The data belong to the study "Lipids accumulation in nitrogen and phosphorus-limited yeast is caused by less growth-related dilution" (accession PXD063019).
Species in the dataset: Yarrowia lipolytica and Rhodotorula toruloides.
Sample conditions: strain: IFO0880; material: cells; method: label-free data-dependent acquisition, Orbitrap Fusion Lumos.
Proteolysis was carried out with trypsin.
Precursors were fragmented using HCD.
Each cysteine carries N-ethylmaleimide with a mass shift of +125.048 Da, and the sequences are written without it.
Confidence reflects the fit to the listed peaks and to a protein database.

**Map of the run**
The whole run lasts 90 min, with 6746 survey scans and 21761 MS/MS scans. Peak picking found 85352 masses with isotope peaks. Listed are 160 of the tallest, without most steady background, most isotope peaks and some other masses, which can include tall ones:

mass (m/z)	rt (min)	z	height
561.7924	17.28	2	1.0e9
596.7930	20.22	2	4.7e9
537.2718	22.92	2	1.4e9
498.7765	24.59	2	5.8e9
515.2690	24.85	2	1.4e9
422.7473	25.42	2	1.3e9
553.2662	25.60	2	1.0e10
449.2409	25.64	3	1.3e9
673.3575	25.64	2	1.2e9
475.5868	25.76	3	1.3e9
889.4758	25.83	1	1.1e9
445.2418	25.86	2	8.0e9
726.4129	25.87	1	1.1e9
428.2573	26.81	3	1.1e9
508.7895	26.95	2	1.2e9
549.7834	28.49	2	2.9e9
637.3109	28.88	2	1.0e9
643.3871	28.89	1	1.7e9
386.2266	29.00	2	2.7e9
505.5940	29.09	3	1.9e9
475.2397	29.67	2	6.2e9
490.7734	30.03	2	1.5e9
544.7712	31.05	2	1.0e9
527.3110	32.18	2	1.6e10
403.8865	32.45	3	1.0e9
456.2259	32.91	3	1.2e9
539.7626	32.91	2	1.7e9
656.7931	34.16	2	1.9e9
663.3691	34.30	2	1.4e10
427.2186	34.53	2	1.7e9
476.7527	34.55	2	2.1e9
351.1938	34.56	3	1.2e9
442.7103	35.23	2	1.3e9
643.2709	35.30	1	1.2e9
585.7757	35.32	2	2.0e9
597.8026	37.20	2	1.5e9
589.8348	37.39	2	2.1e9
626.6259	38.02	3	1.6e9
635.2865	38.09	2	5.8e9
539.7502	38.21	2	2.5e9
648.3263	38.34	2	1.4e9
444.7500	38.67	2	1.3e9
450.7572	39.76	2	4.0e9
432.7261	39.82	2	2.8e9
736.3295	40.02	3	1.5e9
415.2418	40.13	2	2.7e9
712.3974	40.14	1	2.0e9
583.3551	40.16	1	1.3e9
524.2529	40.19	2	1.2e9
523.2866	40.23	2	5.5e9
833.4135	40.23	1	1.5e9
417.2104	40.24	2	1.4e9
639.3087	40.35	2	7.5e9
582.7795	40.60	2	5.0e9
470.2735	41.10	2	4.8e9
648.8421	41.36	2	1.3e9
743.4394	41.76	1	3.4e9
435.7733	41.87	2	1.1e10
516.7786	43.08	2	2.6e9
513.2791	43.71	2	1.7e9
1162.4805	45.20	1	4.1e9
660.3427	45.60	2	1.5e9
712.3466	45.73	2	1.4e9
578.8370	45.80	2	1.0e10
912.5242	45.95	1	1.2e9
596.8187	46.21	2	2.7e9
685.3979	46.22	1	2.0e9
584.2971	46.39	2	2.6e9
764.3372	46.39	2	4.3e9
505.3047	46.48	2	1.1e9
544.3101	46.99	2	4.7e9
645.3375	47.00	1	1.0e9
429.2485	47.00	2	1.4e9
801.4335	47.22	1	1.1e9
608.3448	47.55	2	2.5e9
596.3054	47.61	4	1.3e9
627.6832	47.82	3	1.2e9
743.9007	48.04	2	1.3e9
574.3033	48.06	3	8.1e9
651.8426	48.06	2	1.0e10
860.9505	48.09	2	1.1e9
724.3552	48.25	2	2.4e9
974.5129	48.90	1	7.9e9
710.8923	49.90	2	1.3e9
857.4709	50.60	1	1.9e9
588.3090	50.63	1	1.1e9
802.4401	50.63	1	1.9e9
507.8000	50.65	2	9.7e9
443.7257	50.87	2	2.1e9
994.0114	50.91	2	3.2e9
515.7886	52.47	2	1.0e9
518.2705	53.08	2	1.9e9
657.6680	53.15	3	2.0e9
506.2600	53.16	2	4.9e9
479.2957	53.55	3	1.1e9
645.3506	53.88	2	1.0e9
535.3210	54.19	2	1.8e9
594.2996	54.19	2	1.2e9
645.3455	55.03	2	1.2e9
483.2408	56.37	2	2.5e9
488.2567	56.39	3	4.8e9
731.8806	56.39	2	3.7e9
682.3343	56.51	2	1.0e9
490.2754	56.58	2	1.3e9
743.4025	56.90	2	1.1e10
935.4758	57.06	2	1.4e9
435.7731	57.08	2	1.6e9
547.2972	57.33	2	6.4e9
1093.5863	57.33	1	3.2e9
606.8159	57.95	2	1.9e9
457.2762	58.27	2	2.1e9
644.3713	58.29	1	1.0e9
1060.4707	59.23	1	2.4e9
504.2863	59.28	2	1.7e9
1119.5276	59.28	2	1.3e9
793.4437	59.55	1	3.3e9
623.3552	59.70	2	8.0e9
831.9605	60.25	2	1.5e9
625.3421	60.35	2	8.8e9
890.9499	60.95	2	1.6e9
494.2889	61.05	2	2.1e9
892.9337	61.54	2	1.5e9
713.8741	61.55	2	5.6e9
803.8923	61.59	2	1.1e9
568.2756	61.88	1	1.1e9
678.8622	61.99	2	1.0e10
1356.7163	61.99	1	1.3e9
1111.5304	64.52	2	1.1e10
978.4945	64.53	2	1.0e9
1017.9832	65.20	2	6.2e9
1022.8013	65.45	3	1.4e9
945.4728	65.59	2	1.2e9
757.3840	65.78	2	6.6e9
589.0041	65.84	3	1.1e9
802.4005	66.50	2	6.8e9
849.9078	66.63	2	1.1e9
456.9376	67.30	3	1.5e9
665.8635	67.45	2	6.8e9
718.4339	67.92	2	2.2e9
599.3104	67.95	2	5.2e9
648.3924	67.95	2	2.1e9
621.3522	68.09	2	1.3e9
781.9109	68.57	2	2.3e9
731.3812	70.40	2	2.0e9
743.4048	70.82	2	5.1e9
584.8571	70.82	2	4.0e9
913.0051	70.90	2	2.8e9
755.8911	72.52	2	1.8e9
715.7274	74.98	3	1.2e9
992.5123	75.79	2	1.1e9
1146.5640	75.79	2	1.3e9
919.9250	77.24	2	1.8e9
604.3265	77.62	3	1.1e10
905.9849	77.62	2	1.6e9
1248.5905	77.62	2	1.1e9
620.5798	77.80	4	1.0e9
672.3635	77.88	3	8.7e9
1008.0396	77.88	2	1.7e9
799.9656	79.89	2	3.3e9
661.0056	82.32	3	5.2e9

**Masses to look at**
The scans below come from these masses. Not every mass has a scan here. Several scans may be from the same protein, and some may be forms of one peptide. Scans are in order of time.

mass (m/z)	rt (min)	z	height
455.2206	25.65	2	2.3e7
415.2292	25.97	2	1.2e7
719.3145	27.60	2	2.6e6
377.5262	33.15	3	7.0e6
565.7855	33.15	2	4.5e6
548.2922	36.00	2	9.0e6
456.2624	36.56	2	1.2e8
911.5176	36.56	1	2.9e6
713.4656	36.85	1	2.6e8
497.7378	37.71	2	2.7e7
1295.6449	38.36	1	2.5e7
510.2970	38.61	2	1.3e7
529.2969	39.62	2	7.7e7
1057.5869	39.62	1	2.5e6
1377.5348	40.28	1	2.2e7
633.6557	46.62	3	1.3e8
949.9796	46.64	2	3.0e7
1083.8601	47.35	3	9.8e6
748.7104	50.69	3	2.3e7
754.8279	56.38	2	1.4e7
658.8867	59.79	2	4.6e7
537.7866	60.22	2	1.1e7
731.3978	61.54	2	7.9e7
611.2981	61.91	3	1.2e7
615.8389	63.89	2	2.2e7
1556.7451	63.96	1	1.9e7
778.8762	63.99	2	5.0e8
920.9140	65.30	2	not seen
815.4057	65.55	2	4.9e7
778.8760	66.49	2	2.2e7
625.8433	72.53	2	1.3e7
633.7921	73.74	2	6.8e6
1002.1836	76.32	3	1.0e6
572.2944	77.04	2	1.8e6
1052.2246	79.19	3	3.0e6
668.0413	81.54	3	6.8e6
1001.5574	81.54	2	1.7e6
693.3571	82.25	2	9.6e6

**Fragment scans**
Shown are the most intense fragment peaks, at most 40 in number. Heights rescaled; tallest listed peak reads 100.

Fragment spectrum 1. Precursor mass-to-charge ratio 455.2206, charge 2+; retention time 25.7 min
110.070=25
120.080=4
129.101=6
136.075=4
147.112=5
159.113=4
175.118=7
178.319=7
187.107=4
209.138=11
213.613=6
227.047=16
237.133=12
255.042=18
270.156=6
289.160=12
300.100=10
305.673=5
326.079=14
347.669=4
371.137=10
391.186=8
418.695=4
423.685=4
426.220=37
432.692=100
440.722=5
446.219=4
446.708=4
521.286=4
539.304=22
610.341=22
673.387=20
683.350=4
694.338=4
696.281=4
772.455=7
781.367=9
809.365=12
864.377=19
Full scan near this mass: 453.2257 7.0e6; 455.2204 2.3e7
Top hit: CAALHNR
Conf.: confident
Protein: non-specific serine/threonine protein kinase (RHTO0S_02e05160g, A0A061APK5)
Annotation: {"y3": 426.220, "imm(H)": 110.070, "y5": 610.341, "y4": 539.304, "y2": 289.160, "b3": 371.137, "b2": 300.100, "y1": 175.118, "y4²⁺": 270.156, "y5²⁺": 305.673, "prec-H2O²⁺": 446.219, "prec-NH3²⁺": 446.708}

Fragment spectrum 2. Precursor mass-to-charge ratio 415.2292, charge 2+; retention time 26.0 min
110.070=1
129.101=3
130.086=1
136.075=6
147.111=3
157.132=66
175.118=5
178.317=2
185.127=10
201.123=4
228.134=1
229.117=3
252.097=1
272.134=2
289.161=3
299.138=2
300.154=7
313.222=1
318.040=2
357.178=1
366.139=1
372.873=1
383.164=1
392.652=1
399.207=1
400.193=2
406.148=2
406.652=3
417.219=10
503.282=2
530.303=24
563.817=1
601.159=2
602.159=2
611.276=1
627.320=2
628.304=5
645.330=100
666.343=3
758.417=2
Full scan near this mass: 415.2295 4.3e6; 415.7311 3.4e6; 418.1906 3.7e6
Top hit: AIDLQNR
Conf.: probable
Protein: non-specific serine/threonine protein kinase (RHTO0S_02e05160g, A0A061APK5)
Annotation: {"y5": 645.330, "a2": 157.132, "y4": 530.303, "b2": 185.127, "y3": 417.219, "b3": 300.154, "y5-NH3": 628.304, "y1": 175.118, "internal ID-CO": 201.123, "y2": 289.161, "internal ID": 229.117, "y3-NH3": 400.193, "y2-NH3": 272.134, "y6": 758.417, "y5-H2O": 627.320, "internal DLQ": 357.178, "y3-H2O": 399.207}

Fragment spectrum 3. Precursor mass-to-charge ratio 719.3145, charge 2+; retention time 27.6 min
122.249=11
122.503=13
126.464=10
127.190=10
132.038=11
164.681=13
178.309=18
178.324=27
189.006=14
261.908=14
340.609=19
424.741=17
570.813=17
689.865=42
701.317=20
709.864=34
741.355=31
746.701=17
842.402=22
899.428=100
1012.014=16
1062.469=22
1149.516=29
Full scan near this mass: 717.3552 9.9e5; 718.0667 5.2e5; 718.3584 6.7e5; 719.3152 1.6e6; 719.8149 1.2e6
Top hit: GSGSSYGTGTSFSSR
Conf.: probable
Protein: RHTO0S05e02300g1_1 (RHTO0S_05e02300g, A0A061AS06)
Annotation: {"y9": 899.428, "y7": 741.355, "y11": 1149.516, "y10": 1062.469, "y8": 842.402}

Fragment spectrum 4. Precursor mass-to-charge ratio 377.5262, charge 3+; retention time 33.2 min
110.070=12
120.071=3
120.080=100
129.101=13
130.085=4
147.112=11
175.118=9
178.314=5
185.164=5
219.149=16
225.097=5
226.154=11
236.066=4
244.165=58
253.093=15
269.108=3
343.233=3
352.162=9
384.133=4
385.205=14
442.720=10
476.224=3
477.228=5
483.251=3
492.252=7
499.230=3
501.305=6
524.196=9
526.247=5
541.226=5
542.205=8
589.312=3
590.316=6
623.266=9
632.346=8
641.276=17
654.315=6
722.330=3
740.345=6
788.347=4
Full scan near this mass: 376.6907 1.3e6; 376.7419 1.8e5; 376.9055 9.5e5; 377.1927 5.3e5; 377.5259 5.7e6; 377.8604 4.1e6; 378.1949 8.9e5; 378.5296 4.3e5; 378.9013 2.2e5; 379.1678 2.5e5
Top hit: FVDHMSAVPK
Conf.: confident
Protein: Zinc finger Mcm10/DnaG-type domain-containing protein (AAT19DRAFT_10532, A0A2S9ZZ15)
Annotation: {"imm(F)": 120.080, "y2": 244.165, "a2": 219.149, "internal DH": 253.093, "y7²⁺": 385.205, "y1-H2O": 129.101, "imm(H)": 110.070, "y1": 147.112, "y2-H2O": 226.154, "y8²⁺": 442.720, "internal VDH": 352.162, "y6": 632.346, "y9²⁺": 492.252, "y5": 501.305, "internal DH-CO": 225.097, "y1-NH3": 130.085, "b7": 788.347, "internal DHM": 384.133, "internal HM": 269.108, "b4": 499.230, "y3": 343.233, "y9-H2O²⁺": 483.251}

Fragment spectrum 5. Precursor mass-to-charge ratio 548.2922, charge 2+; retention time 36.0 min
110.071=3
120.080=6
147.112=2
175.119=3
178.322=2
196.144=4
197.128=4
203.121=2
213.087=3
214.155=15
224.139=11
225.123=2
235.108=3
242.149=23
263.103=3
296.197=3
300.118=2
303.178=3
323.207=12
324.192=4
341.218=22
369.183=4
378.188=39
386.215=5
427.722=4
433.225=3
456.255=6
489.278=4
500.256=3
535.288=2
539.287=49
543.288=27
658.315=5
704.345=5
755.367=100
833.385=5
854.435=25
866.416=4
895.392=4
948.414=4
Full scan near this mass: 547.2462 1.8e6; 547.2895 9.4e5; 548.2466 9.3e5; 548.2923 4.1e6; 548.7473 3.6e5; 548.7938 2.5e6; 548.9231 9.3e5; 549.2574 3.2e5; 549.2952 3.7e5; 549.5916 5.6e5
Top hit: QLVPDSPSPR
Conf.: confident
Protein: Zinc finger Mcm10/DnaG-type domain-containing protein (AAT19DRAFT_10532, A0A2S9ZZ15)
Annotation: {"y7": 755.367, "prec-H2O²⁺": 539.287, "y7²⁺": 378.188, "y5": 543.288, "y8": 854.435, "b2": 242.149, "b3": 341.218, "a2": 214.155, "b3-H2O": 323.207, "b2-H2O": 224.139, "y4": 456.255, "y6": 658.315, "y8²⁺": 427.722, "internal VP": 197.128, "y7-H2O²⁺": 369.183, "b3-NH3": 324.192, "internal PD": 213.087, "y1": 175.119, "internal PDS": 300.118, "b2-NH3": 225.123, "b5-H2O": 535.288}
Likely interfering peptide: FDEGFNPNR [z=2] - b2 263.103, y3 386.215, y4 500.256, y6 704.345, y7 833.385, y8 948.414

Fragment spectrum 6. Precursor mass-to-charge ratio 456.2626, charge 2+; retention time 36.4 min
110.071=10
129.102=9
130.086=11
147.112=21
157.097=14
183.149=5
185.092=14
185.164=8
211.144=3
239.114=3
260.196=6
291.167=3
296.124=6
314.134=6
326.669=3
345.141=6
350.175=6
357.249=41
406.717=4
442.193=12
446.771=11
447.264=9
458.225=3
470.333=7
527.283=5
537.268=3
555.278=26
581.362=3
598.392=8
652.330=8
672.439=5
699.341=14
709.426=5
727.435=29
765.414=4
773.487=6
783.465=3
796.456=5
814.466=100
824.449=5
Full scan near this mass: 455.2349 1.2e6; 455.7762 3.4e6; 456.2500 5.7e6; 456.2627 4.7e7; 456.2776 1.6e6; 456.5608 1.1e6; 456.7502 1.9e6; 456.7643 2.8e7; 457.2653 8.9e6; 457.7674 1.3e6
Top hit: PSEQLPIK
Conf.: confident
Protein: serine--tRNA ligase (RHTO0S_05e07316g, A0A061B197)
Annotation: {"y7": 814.466, "y3": 357.249, "y6": 727.435, "b5": 555.278, "y1": 147.112, "a2": 157.097, "b2": 185.092, "b4": 442.193, "y1-NH3": 130.086, "y1-H2O": 129.102, "y5": 598.392, "b6": 652.330, "y4": 470.333, "internal SEQ": 345.141, "y2": 260.196, "b3": 314.134, "b3-H2O": 296.124, "internal LP-CO": 183.149, "a5": 527.283, "y6-H2O": 709.426, "y7-H2O": 796.456, "b7": 765.414, "y5-NH3": 581.362, "internal LP": 211.144, "internal SEQL": 458.225, "b5-H2O": 537.268}

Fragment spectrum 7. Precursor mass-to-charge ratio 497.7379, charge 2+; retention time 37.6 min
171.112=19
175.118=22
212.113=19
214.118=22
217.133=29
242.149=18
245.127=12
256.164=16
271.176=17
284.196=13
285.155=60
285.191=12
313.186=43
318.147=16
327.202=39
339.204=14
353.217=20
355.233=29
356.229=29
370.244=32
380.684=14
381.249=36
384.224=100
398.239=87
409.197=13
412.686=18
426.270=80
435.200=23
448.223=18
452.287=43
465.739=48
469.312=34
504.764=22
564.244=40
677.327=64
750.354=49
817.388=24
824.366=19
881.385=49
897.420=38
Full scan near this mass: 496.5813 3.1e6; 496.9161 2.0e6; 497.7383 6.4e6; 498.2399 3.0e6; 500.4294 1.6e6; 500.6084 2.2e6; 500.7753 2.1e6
Top hit: LGM[+15.9949]LEMER
Conf.: confident
Protein: serine--tRNA ligase (RHTO0S_05e07316g, A0A061B197)
Annotation: {"y5": 677.327, "y7": 881.385, "prec-CH4SO²⁺": 465.739, "y4": 564.244, "y7-CH4SO": 817.388, "y3": 435.200, "y1": 175.118, "b2": 171.112, "y6": 824.366, "y6²⁺": 412.686, "b3": 318.147, "y6-CH4SO²⁺": 380.684}

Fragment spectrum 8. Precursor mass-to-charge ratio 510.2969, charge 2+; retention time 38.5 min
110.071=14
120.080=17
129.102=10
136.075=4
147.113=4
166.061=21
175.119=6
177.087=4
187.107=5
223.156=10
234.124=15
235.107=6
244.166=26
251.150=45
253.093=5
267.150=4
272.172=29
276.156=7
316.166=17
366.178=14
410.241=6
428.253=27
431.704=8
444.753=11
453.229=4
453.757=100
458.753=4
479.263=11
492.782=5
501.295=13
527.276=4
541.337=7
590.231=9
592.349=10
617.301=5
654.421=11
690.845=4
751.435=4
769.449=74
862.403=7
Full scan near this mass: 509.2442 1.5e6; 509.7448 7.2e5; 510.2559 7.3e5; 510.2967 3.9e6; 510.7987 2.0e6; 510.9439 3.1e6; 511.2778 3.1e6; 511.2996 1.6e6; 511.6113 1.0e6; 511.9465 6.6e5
Top hit: IHDIIPSPK
Conf.: confident
Protein: Mitochondrial escape protein 2 (FGENESH: predicted gene_4.71, A0A0K3C9K6)
Annotation: {"y8²⁺": 453.757, "y7": 769.449, "b2": 251.150, "y4": 428.253, "y2": 244.166, "b3": 366.178, "imm(H)": 110.071, "prec-H2O²⁺": 501.295, "y6": 654.421, "b4": 479.263, "y8-H2O²⁺": 444.753, "a2": 223.156, "b5": 592.349, "y1-H2O": 129.102, "y5": 541.337, "y4-H2O": 410.241, "internal HD": 253.093, "y1": 147.113, "y7-H2O": 751.435}

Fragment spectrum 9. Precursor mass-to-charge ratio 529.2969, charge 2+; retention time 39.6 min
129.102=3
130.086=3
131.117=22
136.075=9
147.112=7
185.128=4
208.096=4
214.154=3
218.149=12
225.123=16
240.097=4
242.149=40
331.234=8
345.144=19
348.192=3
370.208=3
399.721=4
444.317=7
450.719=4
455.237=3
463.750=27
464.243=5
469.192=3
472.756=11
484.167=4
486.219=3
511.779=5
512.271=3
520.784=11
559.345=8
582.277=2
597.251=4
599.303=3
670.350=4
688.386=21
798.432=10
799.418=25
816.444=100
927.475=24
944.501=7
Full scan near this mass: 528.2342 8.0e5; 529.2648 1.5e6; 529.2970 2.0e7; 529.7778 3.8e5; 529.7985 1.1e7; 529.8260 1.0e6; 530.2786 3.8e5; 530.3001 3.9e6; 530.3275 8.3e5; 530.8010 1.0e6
Top hit: LQQEDLLAK
Conf.: confident
Protein: Mitochondrial escape protein 2 (FGENESH: predicted gene_4.71, A0A0K3C9K6)
Annotation: {"y7": 816.444, "b2": 242.149, "y8-H2O²⁺": 463.750, "y7-NH3": 799.418, "y8-NH3": 927.475, "y6": 688.386, "b2-NH3": 225.123, "y2": 218.149, "prec-NH3²⁺": 520.784, "y8²⁺": 472.756, "y7-H2O": 798.432, "y5": 559.345, "y3": 331.234, "y4": 444.317, "y1": 147.112, "y8": 944.501, "y8-NH3²⁺": 464.243, "b5-NH3": 597.251, "internal LA": 185.128, "y7-H2O²⁺": 399.721, "y1-H2O": 129.102, "internal QEDL": 486.219, "a2": 214.154, "b3": 370.208, "y1-NH3": 130.086}

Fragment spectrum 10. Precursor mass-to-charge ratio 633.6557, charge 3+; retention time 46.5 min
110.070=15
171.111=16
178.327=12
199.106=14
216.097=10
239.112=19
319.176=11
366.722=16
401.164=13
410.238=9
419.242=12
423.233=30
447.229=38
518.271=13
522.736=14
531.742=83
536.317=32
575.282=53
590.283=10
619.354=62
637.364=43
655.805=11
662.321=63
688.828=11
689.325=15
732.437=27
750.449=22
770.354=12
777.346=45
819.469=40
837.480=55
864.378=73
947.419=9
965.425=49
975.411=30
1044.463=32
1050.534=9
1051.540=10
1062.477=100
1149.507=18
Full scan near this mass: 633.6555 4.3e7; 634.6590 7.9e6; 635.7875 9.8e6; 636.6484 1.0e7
Top hit: HTAILTLSPTSDSGAGAGSR
Conf.: confident
Protein: RNA binding protein (AAT19DRAFT_12557, A0A2T0AGK1)
Annotation: {"y12": 1062.477, "y12²⁺": 531.742, "y10": 864.378, "y8": 662.321, "b6-H2O": 619.354, "b8": 837.480, "y7": 575.282, "y11": 965.425, "y9": 777.346, "b6": 637.364, "b8-H2O": 819.469, "y5": 447.229, "y12-H2O": 1044.463, "b5": 536.317, "b4": 423.233, "b7-H2O": 732.437, "b7": 750.449, "b2": 239.112, "y13": 1149.507, "internal PT-CO": 171.111, "b7-H2O²⁺": 366.722, "imm(H)": 110.070, "internal PT": 199.106, "y12-H2O²⁺": 522.736, "internal PTSD": 401.164, "y6": 518.271, "b8²⁺": 419.242, "internal SGA": 216.097, "y11-H2O": 947.419, "b8-H2O²⁺": 410.238}

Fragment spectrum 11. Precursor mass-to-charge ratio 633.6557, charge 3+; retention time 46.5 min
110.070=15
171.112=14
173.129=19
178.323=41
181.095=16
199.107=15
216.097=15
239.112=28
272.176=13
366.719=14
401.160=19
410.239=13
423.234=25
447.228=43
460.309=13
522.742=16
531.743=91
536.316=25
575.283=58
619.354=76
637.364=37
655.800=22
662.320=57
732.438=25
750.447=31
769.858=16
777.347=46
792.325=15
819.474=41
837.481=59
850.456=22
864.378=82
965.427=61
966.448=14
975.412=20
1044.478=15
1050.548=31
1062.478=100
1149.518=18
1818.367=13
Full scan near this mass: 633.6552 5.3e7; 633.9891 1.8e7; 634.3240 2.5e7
The same precursor as scan 10 and at about the same time. Shared peaks include that scan's y7, y8, y9, y10, y11, y12, y12²⁺ and y13.
Top hit: HTAILTLSPTSDSGAGAGSR
Conf.: confident
Protein: RNA binding protein (AAT19DRAFT_12557, A0A2T0AGK1)
Annotation: {"y12": 1062.478, "y12²⁺": 531.743, "y10": 864.378, "b6-H2O": 619.354, "y11": 965.427, "b8": 837.481, "y7": 575.283, "y8": 662.320, "y9": 777.347, "y5": 447.228, "b8-H2O": 819.474, "b6": 637.364, "b7": 750.447, "b2": 239.112, "b5": 536.316, "b4": 423.234, "b7-H2O": 732.438, "y13": 1149.518, "y12-H2O²⁺": 522.742, "internal PT-H2O": 181.095, "imm(H)": 110.070, "internal SGA": 216.097, "internal PT": 199.107, "b7-H2O²⁺": 366.719, "internal PT-CO": 171.112, "b8-H2O²⁺": 410.239}

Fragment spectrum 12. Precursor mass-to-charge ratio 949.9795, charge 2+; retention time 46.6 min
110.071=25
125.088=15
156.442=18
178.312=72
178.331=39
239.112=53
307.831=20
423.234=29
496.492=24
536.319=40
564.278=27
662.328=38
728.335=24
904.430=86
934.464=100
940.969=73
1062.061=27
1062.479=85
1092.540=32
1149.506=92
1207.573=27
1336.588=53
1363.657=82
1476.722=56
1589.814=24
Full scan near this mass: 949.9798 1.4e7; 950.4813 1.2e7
The same neutral mass as scan 10, at another charge and at about the same time. Recurring here: that scan's b2, b4, b5, y8, y12 and y13.
Top hit: HTAILTLSPTSDSGAGAGSR
Conf.: probable
Protein: RNA binding protein (AAT19DRAFT_12557, A0A2T0AGK1)
Annotation: {"y13": 1149.506, "y12": 1062.479, "y15": 1363.657, "prec-H2O²⁺": 940.969, "y16": 1476.722, "b2": 239.112, "b5": 536.319, "y8": 662.328, "b4": 423.234, "imm(H)": 110.071, "y17": 1589.814}

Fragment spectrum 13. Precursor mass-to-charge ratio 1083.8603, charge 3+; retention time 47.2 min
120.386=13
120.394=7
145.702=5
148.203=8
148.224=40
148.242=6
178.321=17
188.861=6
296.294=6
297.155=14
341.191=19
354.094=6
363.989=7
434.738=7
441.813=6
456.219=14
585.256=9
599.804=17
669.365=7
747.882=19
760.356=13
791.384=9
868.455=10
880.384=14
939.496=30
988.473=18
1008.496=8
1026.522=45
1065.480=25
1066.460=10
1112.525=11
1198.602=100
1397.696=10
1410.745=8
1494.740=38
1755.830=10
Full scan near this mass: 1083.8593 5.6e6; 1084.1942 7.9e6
Top hit: RIAEAQQAASPSAENGSSPAQPIDLDQAEAAR
Conf.: probable
Protein: FGENESH: predicted gene_8.28 protein (FGENESH: predicted gene_8.28, A0A0K3CI63)
Annotation: {"y11": 1198.602, "b10": 1026.522, "y14": 1494.740, "b9": 939.496, "y14²⁺": 747.882, "y9": 988.473, "y11²⁺": 599.804, "internal PAQ": 297.155, "y7": 760.356, "y22²⁺": 1112.525, "y13": 1397.696, "b8": 868.455, "b18": 1755.830, "b16²⁺": 791.384, "b8²⁺": 434.738, "b6": 669.365}

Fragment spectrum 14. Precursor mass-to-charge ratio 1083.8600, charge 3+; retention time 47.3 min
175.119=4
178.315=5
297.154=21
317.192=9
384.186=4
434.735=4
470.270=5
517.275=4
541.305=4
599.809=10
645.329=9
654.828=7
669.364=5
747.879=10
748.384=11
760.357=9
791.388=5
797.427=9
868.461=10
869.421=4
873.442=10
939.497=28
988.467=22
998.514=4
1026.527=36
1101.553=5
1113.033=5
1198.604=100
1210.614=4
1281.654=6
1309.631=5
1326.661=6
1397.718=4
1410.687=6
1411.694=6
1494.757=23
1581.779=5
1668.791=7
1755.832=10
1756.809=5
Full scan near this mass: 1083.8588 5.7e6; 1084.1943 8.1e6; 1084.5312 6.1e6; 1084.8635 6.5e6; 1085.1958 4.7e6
The same precursor as scan 13 and at about the same time. Shared peaks include that scan's b16²⁺, b18, y7, y9, y11, y11²⁺, y14 and y14²⁺.
Top hit: RIAEAQQAASPSAENGSSPAQPIDLDQAEAAR
Conf.: confident
Protein: FGENESH: predicted gene_8.28 protein (FGENESH: predicted gene_8.28, A0A0K3CI63)
Annotation: {"y11": 1198.604, "b10": 1026.527, "b9": 939.497, "y14": 1494.757, "y9": 988.467, "internal PAQ": 297.154, "y14²⁺ M+1": 748.384, "b18": 1755.832, "y8": 873.442, "y14²⁺": 747.879, "y11²⁺": 599.809, "b8": 868.461, "y7": 760.357, "y6": 645.329, "y3": 317.192, "b7": 797.427, "b17": 1668.791, "y12-H2O²⁺": 654.828, "b14 M+1": 1411.694, "b14": 1410.687, "y12": 1326.661, "b13": 1281.654, "b16²⁺": 791.388, "b4": 470.270, "b6": 669.364, "y10": 1101.553, "y12-NH3": 1309.631, "y1": 175.119, "b12": 1210.614, "y5": 517.275, "internal SPAQ": 384.186, "b8²⁺": 434.735, "b5": 541.305}

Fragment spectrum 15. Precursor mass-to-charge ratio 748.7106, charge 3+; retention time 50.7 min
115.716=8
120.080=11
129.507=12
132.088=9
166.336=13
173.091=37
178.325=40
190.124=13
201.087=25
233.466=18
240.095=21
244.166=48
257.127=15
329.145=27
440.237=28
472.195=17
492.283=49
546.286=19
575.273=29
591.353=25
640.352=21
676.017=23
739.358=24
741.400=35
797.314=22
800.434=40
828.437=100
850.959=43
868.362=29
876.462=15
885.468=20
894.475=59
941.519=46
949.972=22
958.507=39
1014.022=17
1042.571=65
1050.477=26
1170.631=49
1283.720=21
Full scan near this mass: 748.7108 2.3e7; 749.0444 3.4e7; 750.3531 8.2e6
Top hit: AEQQSTTNTLQTLSTSIHQR
Conf.: confident
Protein: DNA repair protein RAD50 (AAT19DRAFT_10801, A0A2S9ZY21)
Annotation: {"y7": 828.437, "y9": 1042.571, "y16²⁺": 894.475, "y10": 1170.631, "y8": 941.519, "y15²⁺": 850.959, "y14²⁺": 800.434, "y17²⁺": 958.507, "a2": 173.091, "y6": 741.400, "y3": 440.237, "b3": 329.145, "b2": 201.087, "y17-NH3²⁺": 949.972, "y11": 1283.720, "y5": 640.352, "y16-H2O²⁺": 885.468, "y18-NH3²⁺": 1014.022, "internal QQ": 257.127}

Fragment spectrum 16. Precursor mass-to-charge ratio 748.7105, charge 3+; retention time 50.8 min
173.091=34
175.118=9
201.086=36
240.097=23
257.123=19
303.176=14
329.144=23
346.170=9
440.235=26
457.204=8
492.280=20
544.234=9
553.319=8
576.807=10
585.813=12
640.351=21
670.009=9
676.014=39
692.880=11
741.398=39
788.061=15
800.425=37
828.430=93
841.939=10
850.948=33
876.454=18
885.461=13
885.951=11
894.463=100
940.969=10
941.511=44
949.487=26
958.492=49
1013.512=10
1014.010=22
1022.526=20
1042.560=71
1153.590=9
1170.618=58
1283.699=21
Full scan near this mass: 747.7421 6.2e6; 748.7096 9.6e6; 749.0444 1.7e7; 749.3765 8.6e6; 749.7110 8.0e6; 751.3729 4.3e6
Same precursor as scan 15 and at about the same time. Recurring here: scan 15's y8, y9, y10, y11, y14²⁺, y15²⁺, y16²⁺ and y17²⁺.
Top hit: AEQQSTTNTLQTLSTSIHQR
Conf.: confident
Protein: DNA repair protein RAD50 (AAT19DRAFT_10801, A0A2S9ZY21)
Annotation: {"y16²⁺": 894.463, "y7": 828.430, "y9": 1042.560, "y10": 1170.618, "y17²⁺": 958.492, "y8": 941.511, "y6": 741.398, "y14²⁺": 800.425, "b2": 201.086, "a2": 173.091, "y15²⁺": 850.948, "y17-H2O²⁺": 949.487, "y3": 440.235, "b3": 329.144, "y18-NH3²⁺": 1014.010, "y5": 640.351, "y11": 1283.699, "y18²⁺": 1022.526, "internal QQ": 257.123, "y2": 303.176, "y16-H2O²⁺": 885.461, "y10²⁺": 585.813, "y12²⁺": 692.880, "y16-NH3²⁺": 885.951, "y15-H2O²⁺": 841.939, "y10-H2O²⁺": 576.807, "y18-H2O²⁺": 1013.512, "y1": 175.118, "b5": 544.234, "y10-NH3": 1153.590, "y4": 553.319, "b4": 457.204}

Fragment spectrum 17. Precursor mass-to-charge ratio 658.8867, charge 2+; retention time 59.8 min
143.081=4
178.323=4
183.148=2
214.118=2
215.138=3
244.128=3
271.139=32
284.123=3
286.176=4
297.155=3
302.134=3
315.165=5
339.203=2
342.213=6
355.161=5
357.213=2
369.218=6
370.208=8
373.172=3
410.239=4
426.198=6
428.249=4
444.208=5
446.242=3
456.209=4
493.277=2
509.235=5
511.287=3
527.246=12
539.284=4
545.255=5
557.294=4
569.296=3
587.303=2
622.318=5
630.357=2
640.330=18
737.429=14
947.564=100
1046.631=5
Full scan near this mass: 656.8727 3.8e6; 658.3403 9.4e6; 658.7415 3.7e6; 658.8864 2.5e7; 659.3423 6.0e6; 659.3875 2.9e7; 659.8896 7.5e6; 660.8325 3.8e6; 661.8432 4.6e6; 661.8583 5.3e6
Top hit: AAQVPLPASPIPR
Conf.: probable
Protein: Uncharacterized protein (FGENESH: predicted gene_9.495, A0A0K3CK34)
Annotation: {"y9": 947.564, "b3": 271.139, "y7": 737.429, "b4": 370.208, "a4": 342.213, "y7²⁺": 369.218, "y10": 1046.631, "b2": 143.081}

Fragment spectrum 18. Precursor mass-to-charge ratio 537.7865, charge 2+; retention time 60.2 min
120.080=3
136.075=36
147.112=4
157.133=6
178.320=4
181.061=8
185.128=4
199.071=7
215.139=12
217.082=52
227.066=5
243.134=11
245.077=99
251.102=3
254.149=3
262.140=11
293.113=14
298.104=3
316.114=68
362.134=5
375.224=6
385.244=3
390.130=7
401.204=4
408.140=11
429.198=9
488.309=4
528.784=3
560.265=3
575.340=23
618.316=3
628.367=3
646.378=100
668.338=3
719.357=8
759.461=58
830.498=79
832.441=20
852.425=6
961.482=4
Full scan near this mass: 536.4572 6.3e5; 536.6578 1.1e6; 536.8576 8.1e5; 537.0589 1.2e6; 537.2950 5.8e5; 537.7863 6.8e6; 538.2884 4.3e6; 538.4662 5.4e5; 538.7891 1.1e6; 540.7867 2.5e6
Top hit: DEAIASLIDK
Conf.: confident
Protein: DNA repair protein RAD50 (AAT19DRAFT_10801, A0A2S9ZY21)
Annotation: {"y6": 646.378, "b2": 245.077, "y8": 830.498, "b3": 316.114, "y7": 759.461, "a2": 217.082, "y5": 575.340, "y2": 262.140, "b4": 429.198, "y3": 375.224, "internal AI-CO": 157.133, "b2-H2O": 227.066, "y1": 147.112, "a4": 401.204, "y4": 488.309, "internal AI": 185.128, "b3-H2O": 298.104, "prec-H2O²⁺": 528.784, "internal IASL": 385.244, "y6-H2O": 628.367}

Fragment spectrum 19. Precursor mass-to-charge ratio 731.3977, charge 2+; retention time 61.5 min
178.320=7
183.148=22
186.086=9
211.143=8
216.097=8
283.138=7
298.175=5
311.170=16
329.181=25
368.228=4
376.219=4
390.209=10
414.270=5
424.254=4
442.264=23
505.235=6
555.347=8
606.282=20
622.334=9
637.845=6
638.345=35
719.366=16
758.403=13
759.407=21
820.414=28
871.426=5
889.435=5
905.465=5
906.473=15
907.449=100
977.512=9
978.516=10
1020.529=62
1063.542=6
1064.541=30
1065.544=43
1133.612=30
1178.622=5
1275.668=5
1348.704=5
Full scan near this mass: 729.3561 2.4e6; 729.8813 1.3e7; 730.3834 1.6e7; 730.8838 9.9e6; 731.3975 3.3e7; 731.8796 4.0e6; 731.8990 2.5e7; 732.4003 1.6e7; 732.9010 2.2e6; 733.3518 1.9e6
Top hit: ISQLLSTITDSQR
Conf.: confident
Protein: Uncharacterized protein (FGENESH: predicted gene_9.495, A0A0K3CK34)
Annotation: {"y8": 907.449, "y9": 1020.529, "y10": 1133.612, "y7": 820.414, "b3": 329.181, "b4": 442.264, "y5": 606.282, "b3-H2O": 311.170, "y6": 719.366, "y3": 390.209, "y11-H2O²⁺": 622.334, "b5": 555.347, "internal SQ": 216.097, "y4": 505.235, "a4": 414.270, "y8-H2O": 889.435, "y12": 1348.704, "b4-H2O": 424.254}
Likely interfering peptide: ANPISAFPDAVSAAK [z=2] - b2 186.086, b3 283.138, y4 376.219, y8 758.403, y9 905.465, y11 1063.542

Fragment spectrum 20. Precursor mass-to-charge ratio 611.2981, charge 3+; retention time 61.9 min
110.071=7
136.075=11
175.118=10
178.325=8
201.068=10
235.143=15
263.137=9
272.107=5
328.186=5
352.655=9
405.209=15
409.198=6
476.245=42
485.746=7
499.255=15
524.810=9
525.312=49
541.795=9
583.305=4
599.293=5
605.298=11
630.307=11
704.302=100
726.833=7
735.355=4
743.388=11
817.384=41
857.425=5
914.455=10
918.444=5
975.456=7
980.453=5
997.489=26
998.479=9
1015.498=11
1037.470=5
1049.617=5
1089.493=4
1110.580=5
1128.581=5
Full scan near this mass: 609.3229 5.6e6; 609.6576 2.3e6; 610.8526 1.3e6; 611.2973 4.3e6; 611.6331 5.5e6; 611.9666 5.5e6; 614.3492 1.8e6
Top hit: VYVHMLNGTLCATER
Conf.: confident
Protein: serine--tRNA ligase (RHTO0S_05e07316g, A0A061B197)
Annotation: {"y5": 704.302, "y4": 476.245, "y6": 817.384, "b9-H2O": 997.489, "y3": 405.209, "a2": 235.143, "b9-H2O²⁺": 499.255, "imm(Y)": 136.075, "b9": 1015.498, "prec-H2O³⁺": 605.298, "b5": 630.307, "b6": 743.388, "b8": 914.455, "y1": 175.118, "b9-NH3": 998.479, "y5²⁺": 352.655, "b2": 263.137, "imm(H)": 110.071, "y8": 975.456, "y12-H2O²⁺": 726.833, "y6²⁺": 409.198, "b10-H2O": 1110.580, "y7": 918.444, "b10": 1128.581, "b7": 857.425, "y9": 1089.493}

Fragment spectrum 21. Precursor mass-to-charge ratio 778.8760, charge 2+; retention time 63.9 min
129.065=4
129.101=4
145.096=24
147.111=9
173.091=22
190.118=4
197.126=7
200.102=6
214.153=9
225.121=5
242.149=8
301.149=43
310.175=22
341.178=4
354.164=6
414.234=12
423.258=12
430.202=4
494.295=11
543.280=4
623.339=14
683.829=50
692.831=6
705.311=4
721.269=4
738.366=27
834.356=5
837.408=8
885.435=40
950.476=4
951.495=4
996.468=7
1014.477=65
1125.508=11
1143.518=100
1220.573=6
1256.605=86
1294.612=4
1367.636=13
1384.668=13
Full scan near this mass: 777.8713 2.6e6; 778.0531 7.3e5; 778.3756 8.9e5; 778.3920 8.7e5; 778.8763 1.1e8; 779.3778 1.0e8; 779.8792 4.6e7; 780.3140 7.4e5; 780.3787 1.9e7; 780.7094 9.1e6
Top hit: TAQLEEFDEALYK
Conf.: confident
Protein: serine--tRNA ligase (RHTO0S_05e07316g, A0A061B197)
Annotation: {"y9": 1143.518, "y10": 1256.605, "y8": 1014.477, "y11-H2O²⁺": 683.829, "b3": 301.149, "y7": 885.435, "y6": 738.366, "a2": 145.096, "b2": 173.091, "y2": 310.175, "y5": 623.339, "y11": 1384.668, "y11-NH3": 1367.636, "b4": 414.234, "y3": 423.258, "y9-H2O": 1125.508, "y4": 494.295, "y1": 147.111, "internal QL-CO": 214.153, "internal QL": 242.149, "y8-H2O": 996.468, "y11²⁺": 692.831, "internal AQ": 200.102, "y1-H2O": 129.101, "b5": 543.280}

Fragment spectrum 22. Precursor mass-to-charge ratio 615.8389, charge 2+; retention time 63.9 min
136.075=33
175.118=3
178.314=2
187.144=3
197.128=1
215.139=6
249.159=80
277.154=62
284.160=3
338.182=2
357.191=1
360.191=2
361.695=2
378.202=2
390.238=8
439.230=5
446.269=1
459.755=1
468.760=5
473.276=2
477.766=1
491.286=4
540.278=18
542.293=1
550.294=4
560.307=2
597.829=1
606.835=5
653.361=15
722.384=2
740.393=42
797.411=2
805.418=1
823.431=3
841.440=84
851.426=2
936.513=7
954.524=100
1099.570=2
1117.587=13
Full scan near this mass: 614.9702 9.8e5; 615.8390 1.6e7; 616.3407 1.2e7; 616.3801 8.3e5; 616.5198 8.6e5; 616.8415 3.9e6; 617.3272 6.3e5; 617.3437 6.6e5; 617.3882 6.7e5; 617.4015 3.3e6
Top hit: LYLTSLTTYR
Conf.: confident
Protein: Uncharacterized protein (FGENESH: predicted gene_9.495, A0A0K3CK34)
Annotation: {"y8": 954.524, "y7": 841.440, "a2": 249.159, "b2": 277.154, "y6": 740.393, "imm(Y)": 136.075, "y4": 540.278, "y5": 653.361, "y9": 1117.587, "b3": 390.238, "y8-H2O": 936.513, "internal LT": 215.139, "prec-H2O²⁺": 606.835, "y8-H2O²⁺": 468.760, "y3": 439.230, "y9-H2O²⁺": 550.294, "b4": 491.286, "y1": 175.118, "internal LT-CO": 187.144, "y7-H2O": 823.431, "y2": 338.182, "internal YLT": 378.202, "b5-H2O": 560.307, "b4-H2O": 473.276, "y9-H2O": 1099.570, "y6-H2O²⁺": 361.695, "internal YLT-H2O": 360.191, "y6-H2O": 722.384, "y8²⁺": 477.766, "internal LT-H2O": 197.128}

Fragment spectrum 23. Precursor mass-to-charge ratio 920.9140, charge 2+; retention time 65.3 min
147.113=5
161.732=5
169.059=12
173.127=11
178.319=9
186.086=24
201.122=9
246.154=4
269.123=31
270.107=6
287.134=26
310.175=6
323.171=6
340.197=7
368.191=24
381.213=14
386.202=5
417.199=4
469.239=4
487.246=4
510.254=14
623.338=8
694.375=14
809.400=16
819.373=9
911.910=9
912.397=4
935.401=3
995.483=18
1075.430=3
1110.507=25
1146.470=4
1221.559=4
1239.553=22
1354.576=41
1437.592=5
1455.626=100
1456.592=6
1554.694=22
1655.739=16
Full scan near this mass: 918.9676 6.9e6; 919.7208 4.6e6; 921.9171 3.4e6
Top hit: GQTVTDEDWDALEAYK
Conf.: confident
Protein: non-specific serine/threonine protein kinase (RHTO0S_02e05160g, A0A061APK5)
Annotation: {"y12": 1455.626, "y11": 1354.576, "b3-H2O": 269.123, "b3": 287.134, "y9": 1110.507, "b4-H2O": 368.191, "b2": 186.086, "y10": 1239.553, "y13": 1554.694, "y8": 995.483, "y7": 809.400, "y14": 1655.739, "y4": 510.254, "y3": 381.213, "y6": 694.375, "b2-NH3": 169.059, "internal TV-CO": 173.127, "internal TV": 201.122, "y14-H2O²⁺": 819.373, "prec-H2O²⁺": 911.910, "y5": 623.338, "y2": 310.175, "b3-NH3": 270.107, "y1": 147.113, "b4": 386.202, "b5": 487.246, "internal TVTD": 417.199, "b5-H2O": 469.239, "prec-NH3²⁺": 912.397}

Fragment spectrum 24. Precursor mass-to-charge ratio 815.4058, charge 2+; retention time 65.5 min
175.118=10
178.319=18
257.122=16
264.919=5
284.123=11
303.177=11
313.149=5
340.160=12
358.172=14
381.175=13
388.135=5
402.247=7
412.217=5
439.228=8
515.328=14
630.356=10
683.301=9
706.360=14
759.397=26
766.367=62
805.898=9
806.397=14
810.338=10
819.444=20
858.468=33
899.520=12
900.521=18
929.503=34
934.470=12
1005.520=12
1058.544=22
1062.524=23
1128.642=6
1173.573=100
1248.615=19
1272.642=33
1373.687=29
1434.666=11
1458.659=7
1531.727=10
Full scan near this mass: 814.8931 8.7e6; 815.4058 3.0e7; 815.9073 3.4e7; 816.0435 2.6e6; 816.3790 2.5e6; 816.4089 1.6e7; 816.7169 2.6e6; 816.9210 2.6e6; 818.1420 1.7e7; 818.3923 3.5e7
Top hit: AGQTVDEAVEDLVQR
Conf.: confident
Protein: Mitochondrial escape protein 2 (FGENESH: predicted gene_4.71, A0A0K3C9K6)
Annotation: {"y10": 1173.573, "y8": 929.503, "y7": 858.468, "y11": 1272.642, "y12": 1373.687, "y6": 759.397, "y9": 1058.544, "b3": 257.122, "y4": 515.328, "prec-H2O²⁺": 806.397, "b4": 358.172, "b4-H2O": 340.160, "y2": 303.177, "y1": 175.118, "y5": 630.356, "b7-H2O": 683.301, "b5-H2O": 439.228, "y3": 402.247}

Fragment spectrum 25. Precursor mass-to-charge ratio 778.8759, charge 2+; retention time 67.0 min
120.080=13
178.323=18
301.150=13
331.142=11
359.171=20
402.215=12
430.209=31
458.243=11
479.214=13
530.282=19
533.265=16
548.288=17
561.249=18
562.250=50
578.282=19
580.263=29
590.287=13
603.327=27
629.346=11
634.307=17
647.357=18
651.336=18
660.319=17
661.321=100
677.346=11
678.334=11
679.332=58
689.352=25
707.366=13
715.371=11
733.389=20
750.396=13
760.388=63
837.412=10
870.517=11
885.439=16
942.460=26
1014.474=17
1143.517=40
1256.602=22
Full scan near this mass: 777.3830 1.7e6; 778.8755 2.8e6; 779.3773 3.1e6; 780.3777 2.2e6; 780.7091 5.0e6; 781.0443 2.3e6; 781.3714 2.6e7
Same precursor as scan 21, but 3 min later. Recurring here: that scan's b3, y7, y8, y9 and y10.
Top hit: TAQLEEFDEALYK
Conf.: probable
Protein: serine--tRNA ligase (RHTO0S_05e07316g, A0A061B197)
Annotation: {"y9": 1143.517, "y10": 1256.602, "y8": 1014.474, "y7": 885.439, "b3": 301.150, "imm(F)": 120.080}

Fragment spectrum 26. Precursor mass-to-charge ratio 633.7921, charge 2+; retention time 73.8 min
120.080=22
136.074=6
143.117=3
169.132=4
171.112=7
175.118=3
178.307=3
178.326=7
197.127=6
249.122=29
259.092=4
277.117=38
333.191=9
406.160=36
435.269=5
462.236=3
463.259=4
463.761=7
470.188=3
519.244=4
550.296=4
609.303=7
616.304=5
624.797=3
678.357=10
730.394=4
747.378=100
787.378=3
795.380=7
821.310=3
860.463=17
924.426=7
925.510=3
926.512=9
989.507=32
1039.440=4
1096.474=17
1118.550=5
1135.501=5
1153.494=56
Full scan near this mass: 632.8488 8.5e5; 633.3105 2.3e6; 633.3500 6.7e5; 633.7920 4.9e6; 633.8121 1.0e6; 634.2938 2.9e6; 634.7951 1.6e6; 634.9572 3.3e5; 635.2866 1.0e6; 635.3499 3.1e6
Top hit: IGGDEWFEWK
Conf.: confident
Protein: non-specific serine/threonine protein kinase (RHTO0S_02e05160g, A0A061APK5)
Annotation: {"y9": 1153.494, "imm(F)": 120.080, "y8": 1096.474, "y2": 333.191, "b2": 171.112, "y4": 609.303, "y5": 795.380, "y6": 924.426, "y9-H2O": 1135.501, "y7": 1039.440, "y3": 462.236, "prec-H2O²⁺": 624.797, "a2": 143.117}

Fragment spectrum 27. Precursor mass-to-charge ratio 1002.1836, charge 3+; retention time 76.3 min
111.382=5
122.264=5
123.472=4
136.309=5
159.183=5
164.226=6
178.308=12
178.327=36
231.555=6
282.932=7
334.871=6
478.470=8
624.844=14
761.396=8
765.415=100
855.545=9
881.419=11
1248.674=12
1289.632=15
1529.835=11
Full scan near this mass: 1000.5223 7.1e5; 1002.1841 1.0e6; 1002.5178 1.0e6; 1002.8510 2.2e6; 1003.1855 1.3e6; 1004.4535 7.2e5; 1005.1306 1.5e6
Top hit: NCLHAAAVTSTIPAPPSPPGSPPPLTVMR
Conf.: possible
Protein: Mitochondrial escape protein 2 (FGENESH: predicted gene_4.71, A0A0K3C9K6), if the peptide is right
Annotation: {"y15²⁺": 765.415, "b12-H2O": 1289.632, "y12²⁺": 624.844, "y12": 1248.674, "y15": 1529.835}

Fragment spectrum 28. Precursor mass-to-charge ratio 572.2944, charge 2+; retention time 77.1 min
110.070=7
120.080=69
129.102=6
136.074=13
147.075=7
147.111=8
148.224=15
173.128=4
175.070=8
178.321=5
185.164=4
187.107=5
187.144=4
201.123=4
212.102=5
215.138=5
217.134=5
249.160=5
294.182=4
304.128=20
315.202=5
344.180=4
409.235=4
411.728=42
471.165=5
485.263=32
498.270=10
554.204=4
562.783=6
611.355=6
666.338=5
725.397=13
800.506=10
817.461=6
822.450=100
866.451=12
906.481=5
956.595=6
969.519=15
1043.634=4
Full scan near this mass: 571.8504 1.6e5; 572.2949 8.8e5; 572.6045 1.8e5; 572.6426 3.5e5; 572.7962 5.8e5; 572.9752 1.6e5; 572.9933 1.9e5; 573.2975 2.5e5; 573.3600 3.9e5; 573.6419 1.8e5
Top hit: SSFPNIGFFK
Conf.: confident
Protein: Thioredoxin (FGENESH: predicted gene_1.491, A0A0K3C808)
Annotation: {"y7": 822.450, "imm(F)": 120.080, "y7²⁺": 411.728, "y8²⁺": 485.263, "b3-H2O": 304.128, "y8": 969.519, "y6": 725.397, "y4": 498.270, "y1": 147.111, "b2": 175.070, "a2": 147.075, "y5": 611.355, "y1-H2O": 129.102, "internal PN": 212.102, "y2": 294.182}

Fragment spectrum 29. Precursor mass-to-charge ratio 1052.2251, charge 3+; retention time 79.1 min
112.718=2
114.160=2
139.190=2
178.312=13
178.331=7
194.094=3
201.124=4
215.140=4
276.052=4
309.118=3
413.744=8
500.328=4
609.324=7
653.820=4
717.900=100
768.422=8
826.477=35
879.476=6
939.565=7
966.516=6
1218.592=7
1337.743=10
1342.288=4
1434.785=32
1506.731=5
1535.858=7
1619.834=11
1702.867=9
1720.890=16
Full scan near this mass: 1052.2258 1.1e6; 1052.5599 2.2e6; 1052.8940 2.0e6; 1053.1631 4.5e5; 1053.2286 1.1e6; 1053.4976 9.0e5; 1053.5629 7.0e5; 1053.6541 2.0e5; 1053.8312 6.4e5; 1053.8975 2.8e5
Top hit: TVTVEVLHSPQEDAITPPDSVLPPSSVLAR
Conf.: probable
Protein: FGENESH: predicted gene_8.28 protein (FGENESH: predicted gene_8.28, A0A0K3CI63)
Annotation: {"y14²⁺": 717.900, "y8": 826.477, "y14": 1434.785, "b16": 1720.890, "b15": 1619.834, "y13": 1337.743, "b16-H2O": 1702.867, "y8²⁺": 413.744, "y15²⁺": 768.422, "y9": 939.565, "internal PPDSVL": 609.324, "y15": 1535.858, "b8": 879.476, "b9": 966.516, "b14": 1506.731, "internal IT": 215.140, "b2": 201.124}

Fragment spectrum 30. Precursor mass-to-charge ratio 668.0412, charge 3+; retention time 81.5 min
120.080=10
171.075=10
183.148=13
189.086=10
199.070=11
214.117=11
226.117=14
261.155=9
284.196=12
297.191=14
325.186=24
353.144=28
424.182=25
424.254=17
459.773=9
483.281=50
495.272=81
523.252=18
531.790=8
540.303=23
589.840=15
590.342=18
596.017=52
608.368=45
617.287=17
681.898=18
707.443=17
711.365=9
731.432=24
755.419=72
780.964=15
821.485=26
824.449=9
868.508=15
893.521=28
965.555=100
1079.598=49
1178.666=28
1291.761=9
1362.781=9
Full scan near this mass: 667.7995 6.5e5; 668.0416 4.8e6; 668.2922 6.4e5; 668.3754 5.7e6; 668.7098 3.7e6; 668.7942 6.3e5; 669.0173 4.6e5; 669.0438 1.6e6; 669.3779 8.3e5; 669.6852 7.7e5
Top hit: ESPGAVVAIVNPIFLPHNK
Conf.: confident
Protein: Zinc finger Mcm10/DnaG-type domain-containing protein (AAT19DRAFT_10532, A0A2S9ZZ15)
Annotation: {"y8": 965.555, "internal FLPH": 495.272, "y6": 755.419, "y17³⁺": 596.017, "y8²⁺": 483.281, "y9": 1079.598, "y10": 1178.666, "y17²⁺": 893.521, "b4-H2O": 353.144, "b5-H2O": 424.182, "internal NPI": 325.186, "y13²⁺": 731.432, "y9²⁺": 540.303, "y12²⁺": 681.898, "b6-H2O": 523.252, "y10²⁺ M+1": 590.342, "internal IVNP": 424.254, "y7": 868.508, "y14²⁺": 780.964, "y10²⁺": 589.840, "internal PGA": 226.117, "internal VAI": 284.196, "internal VN": 214.117, "b2-H2O": 199.070, "a2": 189.086, "imm(F)": 120.080, "y12": 1362.781, "b8": 711.365, "b9": 824.449, "y11": 1291.761, "y2": 261.155, "y9-NH3²⁺": 531.790}

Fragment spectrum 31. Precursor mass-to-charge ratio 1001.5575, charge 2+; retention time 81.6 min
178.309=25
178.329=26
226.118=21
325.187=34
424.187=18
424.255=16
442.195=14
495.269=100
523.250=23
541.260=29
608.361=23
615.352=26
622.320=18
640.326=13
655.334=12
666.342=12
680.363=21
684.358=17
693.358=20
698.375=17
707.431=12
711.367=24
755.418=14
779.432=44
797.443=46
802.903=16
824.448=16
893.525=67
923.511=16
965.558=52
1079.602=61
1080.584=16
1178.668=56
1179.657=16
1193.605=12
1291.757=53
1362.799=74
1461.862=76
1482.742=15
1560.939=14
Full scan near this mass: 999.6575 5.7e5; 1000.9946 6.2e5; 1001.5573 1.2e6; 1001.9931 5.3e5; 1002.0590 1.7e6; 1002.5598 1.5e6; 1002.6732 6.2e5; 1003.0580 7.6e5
The same neutral mass as scan 30, in a different charge state and at about the same time. The peaks in common include that scan's b9, y6, y8, y9, y10, y11, y12 and y17²⁺.
Top hit: ESPGAVVAIVNPIFLPHNK
Conf.: confident
Protein: Zinc finger Mcm10/DnaG-type domain-containing protein (AAT19DRAFT_10532, A0A2S9ZZ15)
Annotation: {"y4": 495.269, "y13": 1461.862, "y12": 1362.799, "y17²⁺": 893.525, "y9": 1079.602, "y10": 1178.668, "y11": 1291.757, "y8": 965.558, "internal NPI": 325.187, "b6": 541.260, "b8": 711.367, "y5": 608.361, "b6-H2O": 523.250, "internal PGA": 226.118, "b8-H2O": 693.358, "b5-H2O": 424.187, "b7-H2O": 622.320, "b9": 824.448, "internal IVNP": 424.255, "b10": 923.511, "y6": 755.418, "y14": 1560.939, "b5": 442.195, "b7": 640.326}

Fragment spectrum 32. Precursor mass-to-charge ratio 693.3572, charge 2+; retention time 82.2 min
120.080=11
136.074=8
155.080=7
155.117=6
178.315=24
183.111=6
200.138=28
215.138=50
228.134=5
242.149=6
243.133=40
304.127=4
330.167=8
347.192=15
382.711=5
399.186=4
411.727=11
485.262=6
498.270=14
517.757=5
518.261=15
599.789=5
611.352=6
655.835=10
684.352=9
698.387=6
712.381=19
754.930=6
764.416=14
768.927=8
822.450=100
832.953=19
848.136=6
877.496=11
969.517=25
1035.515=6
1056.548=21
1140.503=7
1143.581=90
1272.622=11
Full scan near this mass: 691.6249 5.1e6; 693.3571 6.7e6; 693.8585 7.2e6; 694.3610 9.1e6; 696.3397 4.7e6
Against scan 28, the neutral mass is about 242.13 Da heavier. The peaks in common include that scan's y4, y5, y7, y7²⁺, y8 and y8²⁺.
Top hit: LESSFPNIGFFK
Conf.: confident
Protein: Thioredoxin (FGENESH: predicted gene_1.491, A0A0K3C808)
Annotation: {"y7": 822.450, "y10": 1143.581, "a2": 215.138, "b2": 243.133, "internal NI-CO": 200.138, "y8": 969.517, "y9": 1056.548, "y4": 498.270, "imm(F)": 120.080, "y11": 1272.622, "y7²⁺": 411.727, "prec-H2O²⁺": 684.352, "b3": 330.167, "y8²⁺": 485.262, "y5": 611.352, "internal NI": 228.134, "b4-H2O": 399.186}

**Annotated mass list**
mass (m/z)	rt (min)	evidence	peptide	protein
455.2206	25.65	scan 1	CAALHNR	non-specific serine/threonine protein kinase (A0A061APK5)
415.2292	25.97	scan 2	AIDLQNR	non-specific serine/threonine protein kinase (A0A061APK5)
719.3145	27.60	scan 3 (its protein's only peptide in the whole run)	GSGSSYGTGTSFSSR	RHTO0S05e02300g1_1 (A0A061AS06) (rests on one peptide)
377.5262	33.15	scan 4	FVDHMSAVPK	Zinc finger Mcm10/DnaG-type domain-containing protein (A0A2S9ZZ15)
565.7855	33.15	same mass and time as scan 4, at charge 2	FVDHMSAVPK	Zinc finger Mcm10/DnaG-type domain-containing protein (A0A2S9ZZ15)
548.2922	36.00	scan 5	QLVPDSPSPR	Zinc finger Mcm10/DnaG-type domain-containing protein (A0A2S9ZZ15)
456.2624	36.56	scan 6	PSEQLPIK	serine--tRNA ligase (A0A061B197)
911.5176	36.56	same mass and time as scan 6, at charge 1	PSEQLPIK	serine--tRNA ligase (A0A061B197)
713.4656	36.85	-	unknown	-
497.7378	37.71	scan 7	LGM[+15.9949]LEMER	serine--tRNA ligase (A0A061B197)
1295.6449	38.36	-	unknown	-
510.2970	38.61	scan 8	IHDIIPSPK	Mitochondrial escape protein 2 (A0A0K3C9K6)
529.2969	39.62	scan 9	LQQEDLLAK	Mitochondrial escape protein 2 (A0A0K3C9K6)
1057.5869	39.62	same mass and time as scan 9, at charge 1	LQQEDLLAK	Mitochondrial escape protein 2 (A0A0K3C9K6)
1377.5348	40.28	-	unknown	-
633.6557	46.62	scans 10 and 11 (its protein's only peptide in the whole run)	HTAILTLSPTSDSGAGAGSR	RNA binding protein (A0A2T0AGK1) (rests on one peptide)
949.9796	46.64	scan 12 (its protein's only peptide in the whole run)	HTAILTLSPTSDSGAGAGSR	RNA binding protein (A0A2T0AGK1) (rests on one peptide)
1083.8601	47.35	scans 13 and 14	RIAEAQQAASPSAENGSSPAQPIDLDQAEAAR	FGENESH: predicted gene_8.28 protein (A0A0K3CI63)
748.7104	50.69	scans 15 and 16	AEQQSTTNTLQTLSTSIHQR	DNA repair protein RAD50 (A0A2S9ZY21)
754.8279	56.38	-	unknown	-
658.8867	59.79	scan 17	AAQVPLPASPIPR	Uncharacterized protein (A0A0K3CK34)
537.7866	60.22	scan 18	DEAIASLIDK	DNA repair protein RAD50 (A0A2S9ZY21)
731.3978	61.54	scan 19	ISQLLSTITDSQR	Uncharacterized protein (A0A0K3CK34)
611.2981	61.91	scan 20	VYVHMLNGTLCATER	serine--tRNA ligase (A0A061B197)
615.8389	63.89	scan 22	LYLTSLTTYR	Uncharacterized protein (A0A0K3CK34)
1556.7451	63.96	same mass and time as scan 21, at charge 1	TAQLEEFDEALYK	serine--tRNA ligase (A0A061B197)
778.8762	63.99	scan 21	TAQLEEFDEALYK	serine--tRNA ligase (A0A061B197)
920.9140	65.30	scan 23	GQTVTDEDWDALEAYK	non-specific serine/threonine protein kinase (A0A061APK5)
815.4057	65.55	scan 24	AGQTVDEAVEDLVQR	Mitochondrial escape protein 2 (A0A0K3C9K6)
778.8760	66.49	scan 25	TAQLEEFDEALYK	serine--tRNA ligase (A0A061B197)
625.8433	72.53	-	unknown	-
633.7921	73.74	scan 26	IGGDEWFEWK	non-specific serine/threonine protein kinase (A0A061APK5)
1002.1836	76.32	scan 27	NCLHAAAVTSTIPAPPSPPGSPPPLTVMR (uncertain)	Mitochondrial escape protein 2 (A0A0K3C9K6), if the peptide is right
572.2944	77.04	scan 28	SSFPNIGFFK	Thioredoxin (A0A0K3C808)
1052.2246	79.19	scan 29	TVTVEVLHSPQEDAITPPDSVLPPSSVLAR	FGENESH: predicted gene_8.28 protein (A0A0K3CI63)
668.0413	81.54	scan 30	ESPGAVVAIVNPIFLPHNK	Zinc finger Mcm10/DnaG-type domain-containing protein (A0A2S9ZZ15)
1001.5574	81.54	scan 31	ESPGAVVAIVNPIFLPHNK	Zinc finger Mcm10/DnaG-type domain-containing protein (A0A2S9ZZ15)
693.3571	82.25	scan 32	LESSFPNIGFFK	Thioredoxin (A0A0K3C808)

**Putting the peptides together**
- Scans 1, 2, 23 and 26: 4 peptides of non-specific serine/threonine protein kinase (RHTO0S_02e05160g, A0A061APK5). These scans cover residues 191-197, 331-340, 415-430 and 552-558 of its 671 residues.
- Scans 4, 5, 30 and 31: 3 peptides of Zinc finger Mcm10/DnaG-type domain-containing protein (AAT19DRAFT_10532, A0A2S9ZZ15). These scans cover residues 41-50, 106-115 and 492-510 of its 852 residues.
- Scans 6, 7, 20, 21 and 25: 4 peptides of serine--tRNA ligase (RHTO0S_05e07316g, A0A061B197). These scans cover residues 176-183, 236-248, 280-287 and 413-427 of its 477 residues.
- Scans 8, 9 and 24: 3 peptides of Mitochondrial escape protein 2 (FGENESH: predicted gene_4.71, A0A0K3C9K6). These scans cover residues 1432-1440, 1585-1593 and 2085-2099 of its 2286 residues. Scan 27 may belong here too.
- Scans 13, 14 and 29: 2 peptides of FGENESH: predicted gene_8.28 protein (FGENESH: predicted gene_8.28, A0A0K3CI63). These scans cover residues 248-277 and 2085-2116 of its 2122 residues.
- Scans 15, 16 and 18: 2 peptides of DNA repair protein RAD50 (AAT19DRAFT_10801, A0A2S9ZY21). These scans cover residues 552-561 and 899-918 of its 1351 residues.
- Scans 17, 19 and 22: 3 peptides of Uncharacterized protein (FGENESH: predicted gene_9.495, A0A0K3CK34). These scans cover residues 59-81 and 271-283 of its 1016 residues.
- Scans 28 and 32: 2 peptides of Thioredoxin (FGENESH: predicted gene_1.491, A0A0K3C808). These scans cover residues 45-56 of its 108 residues.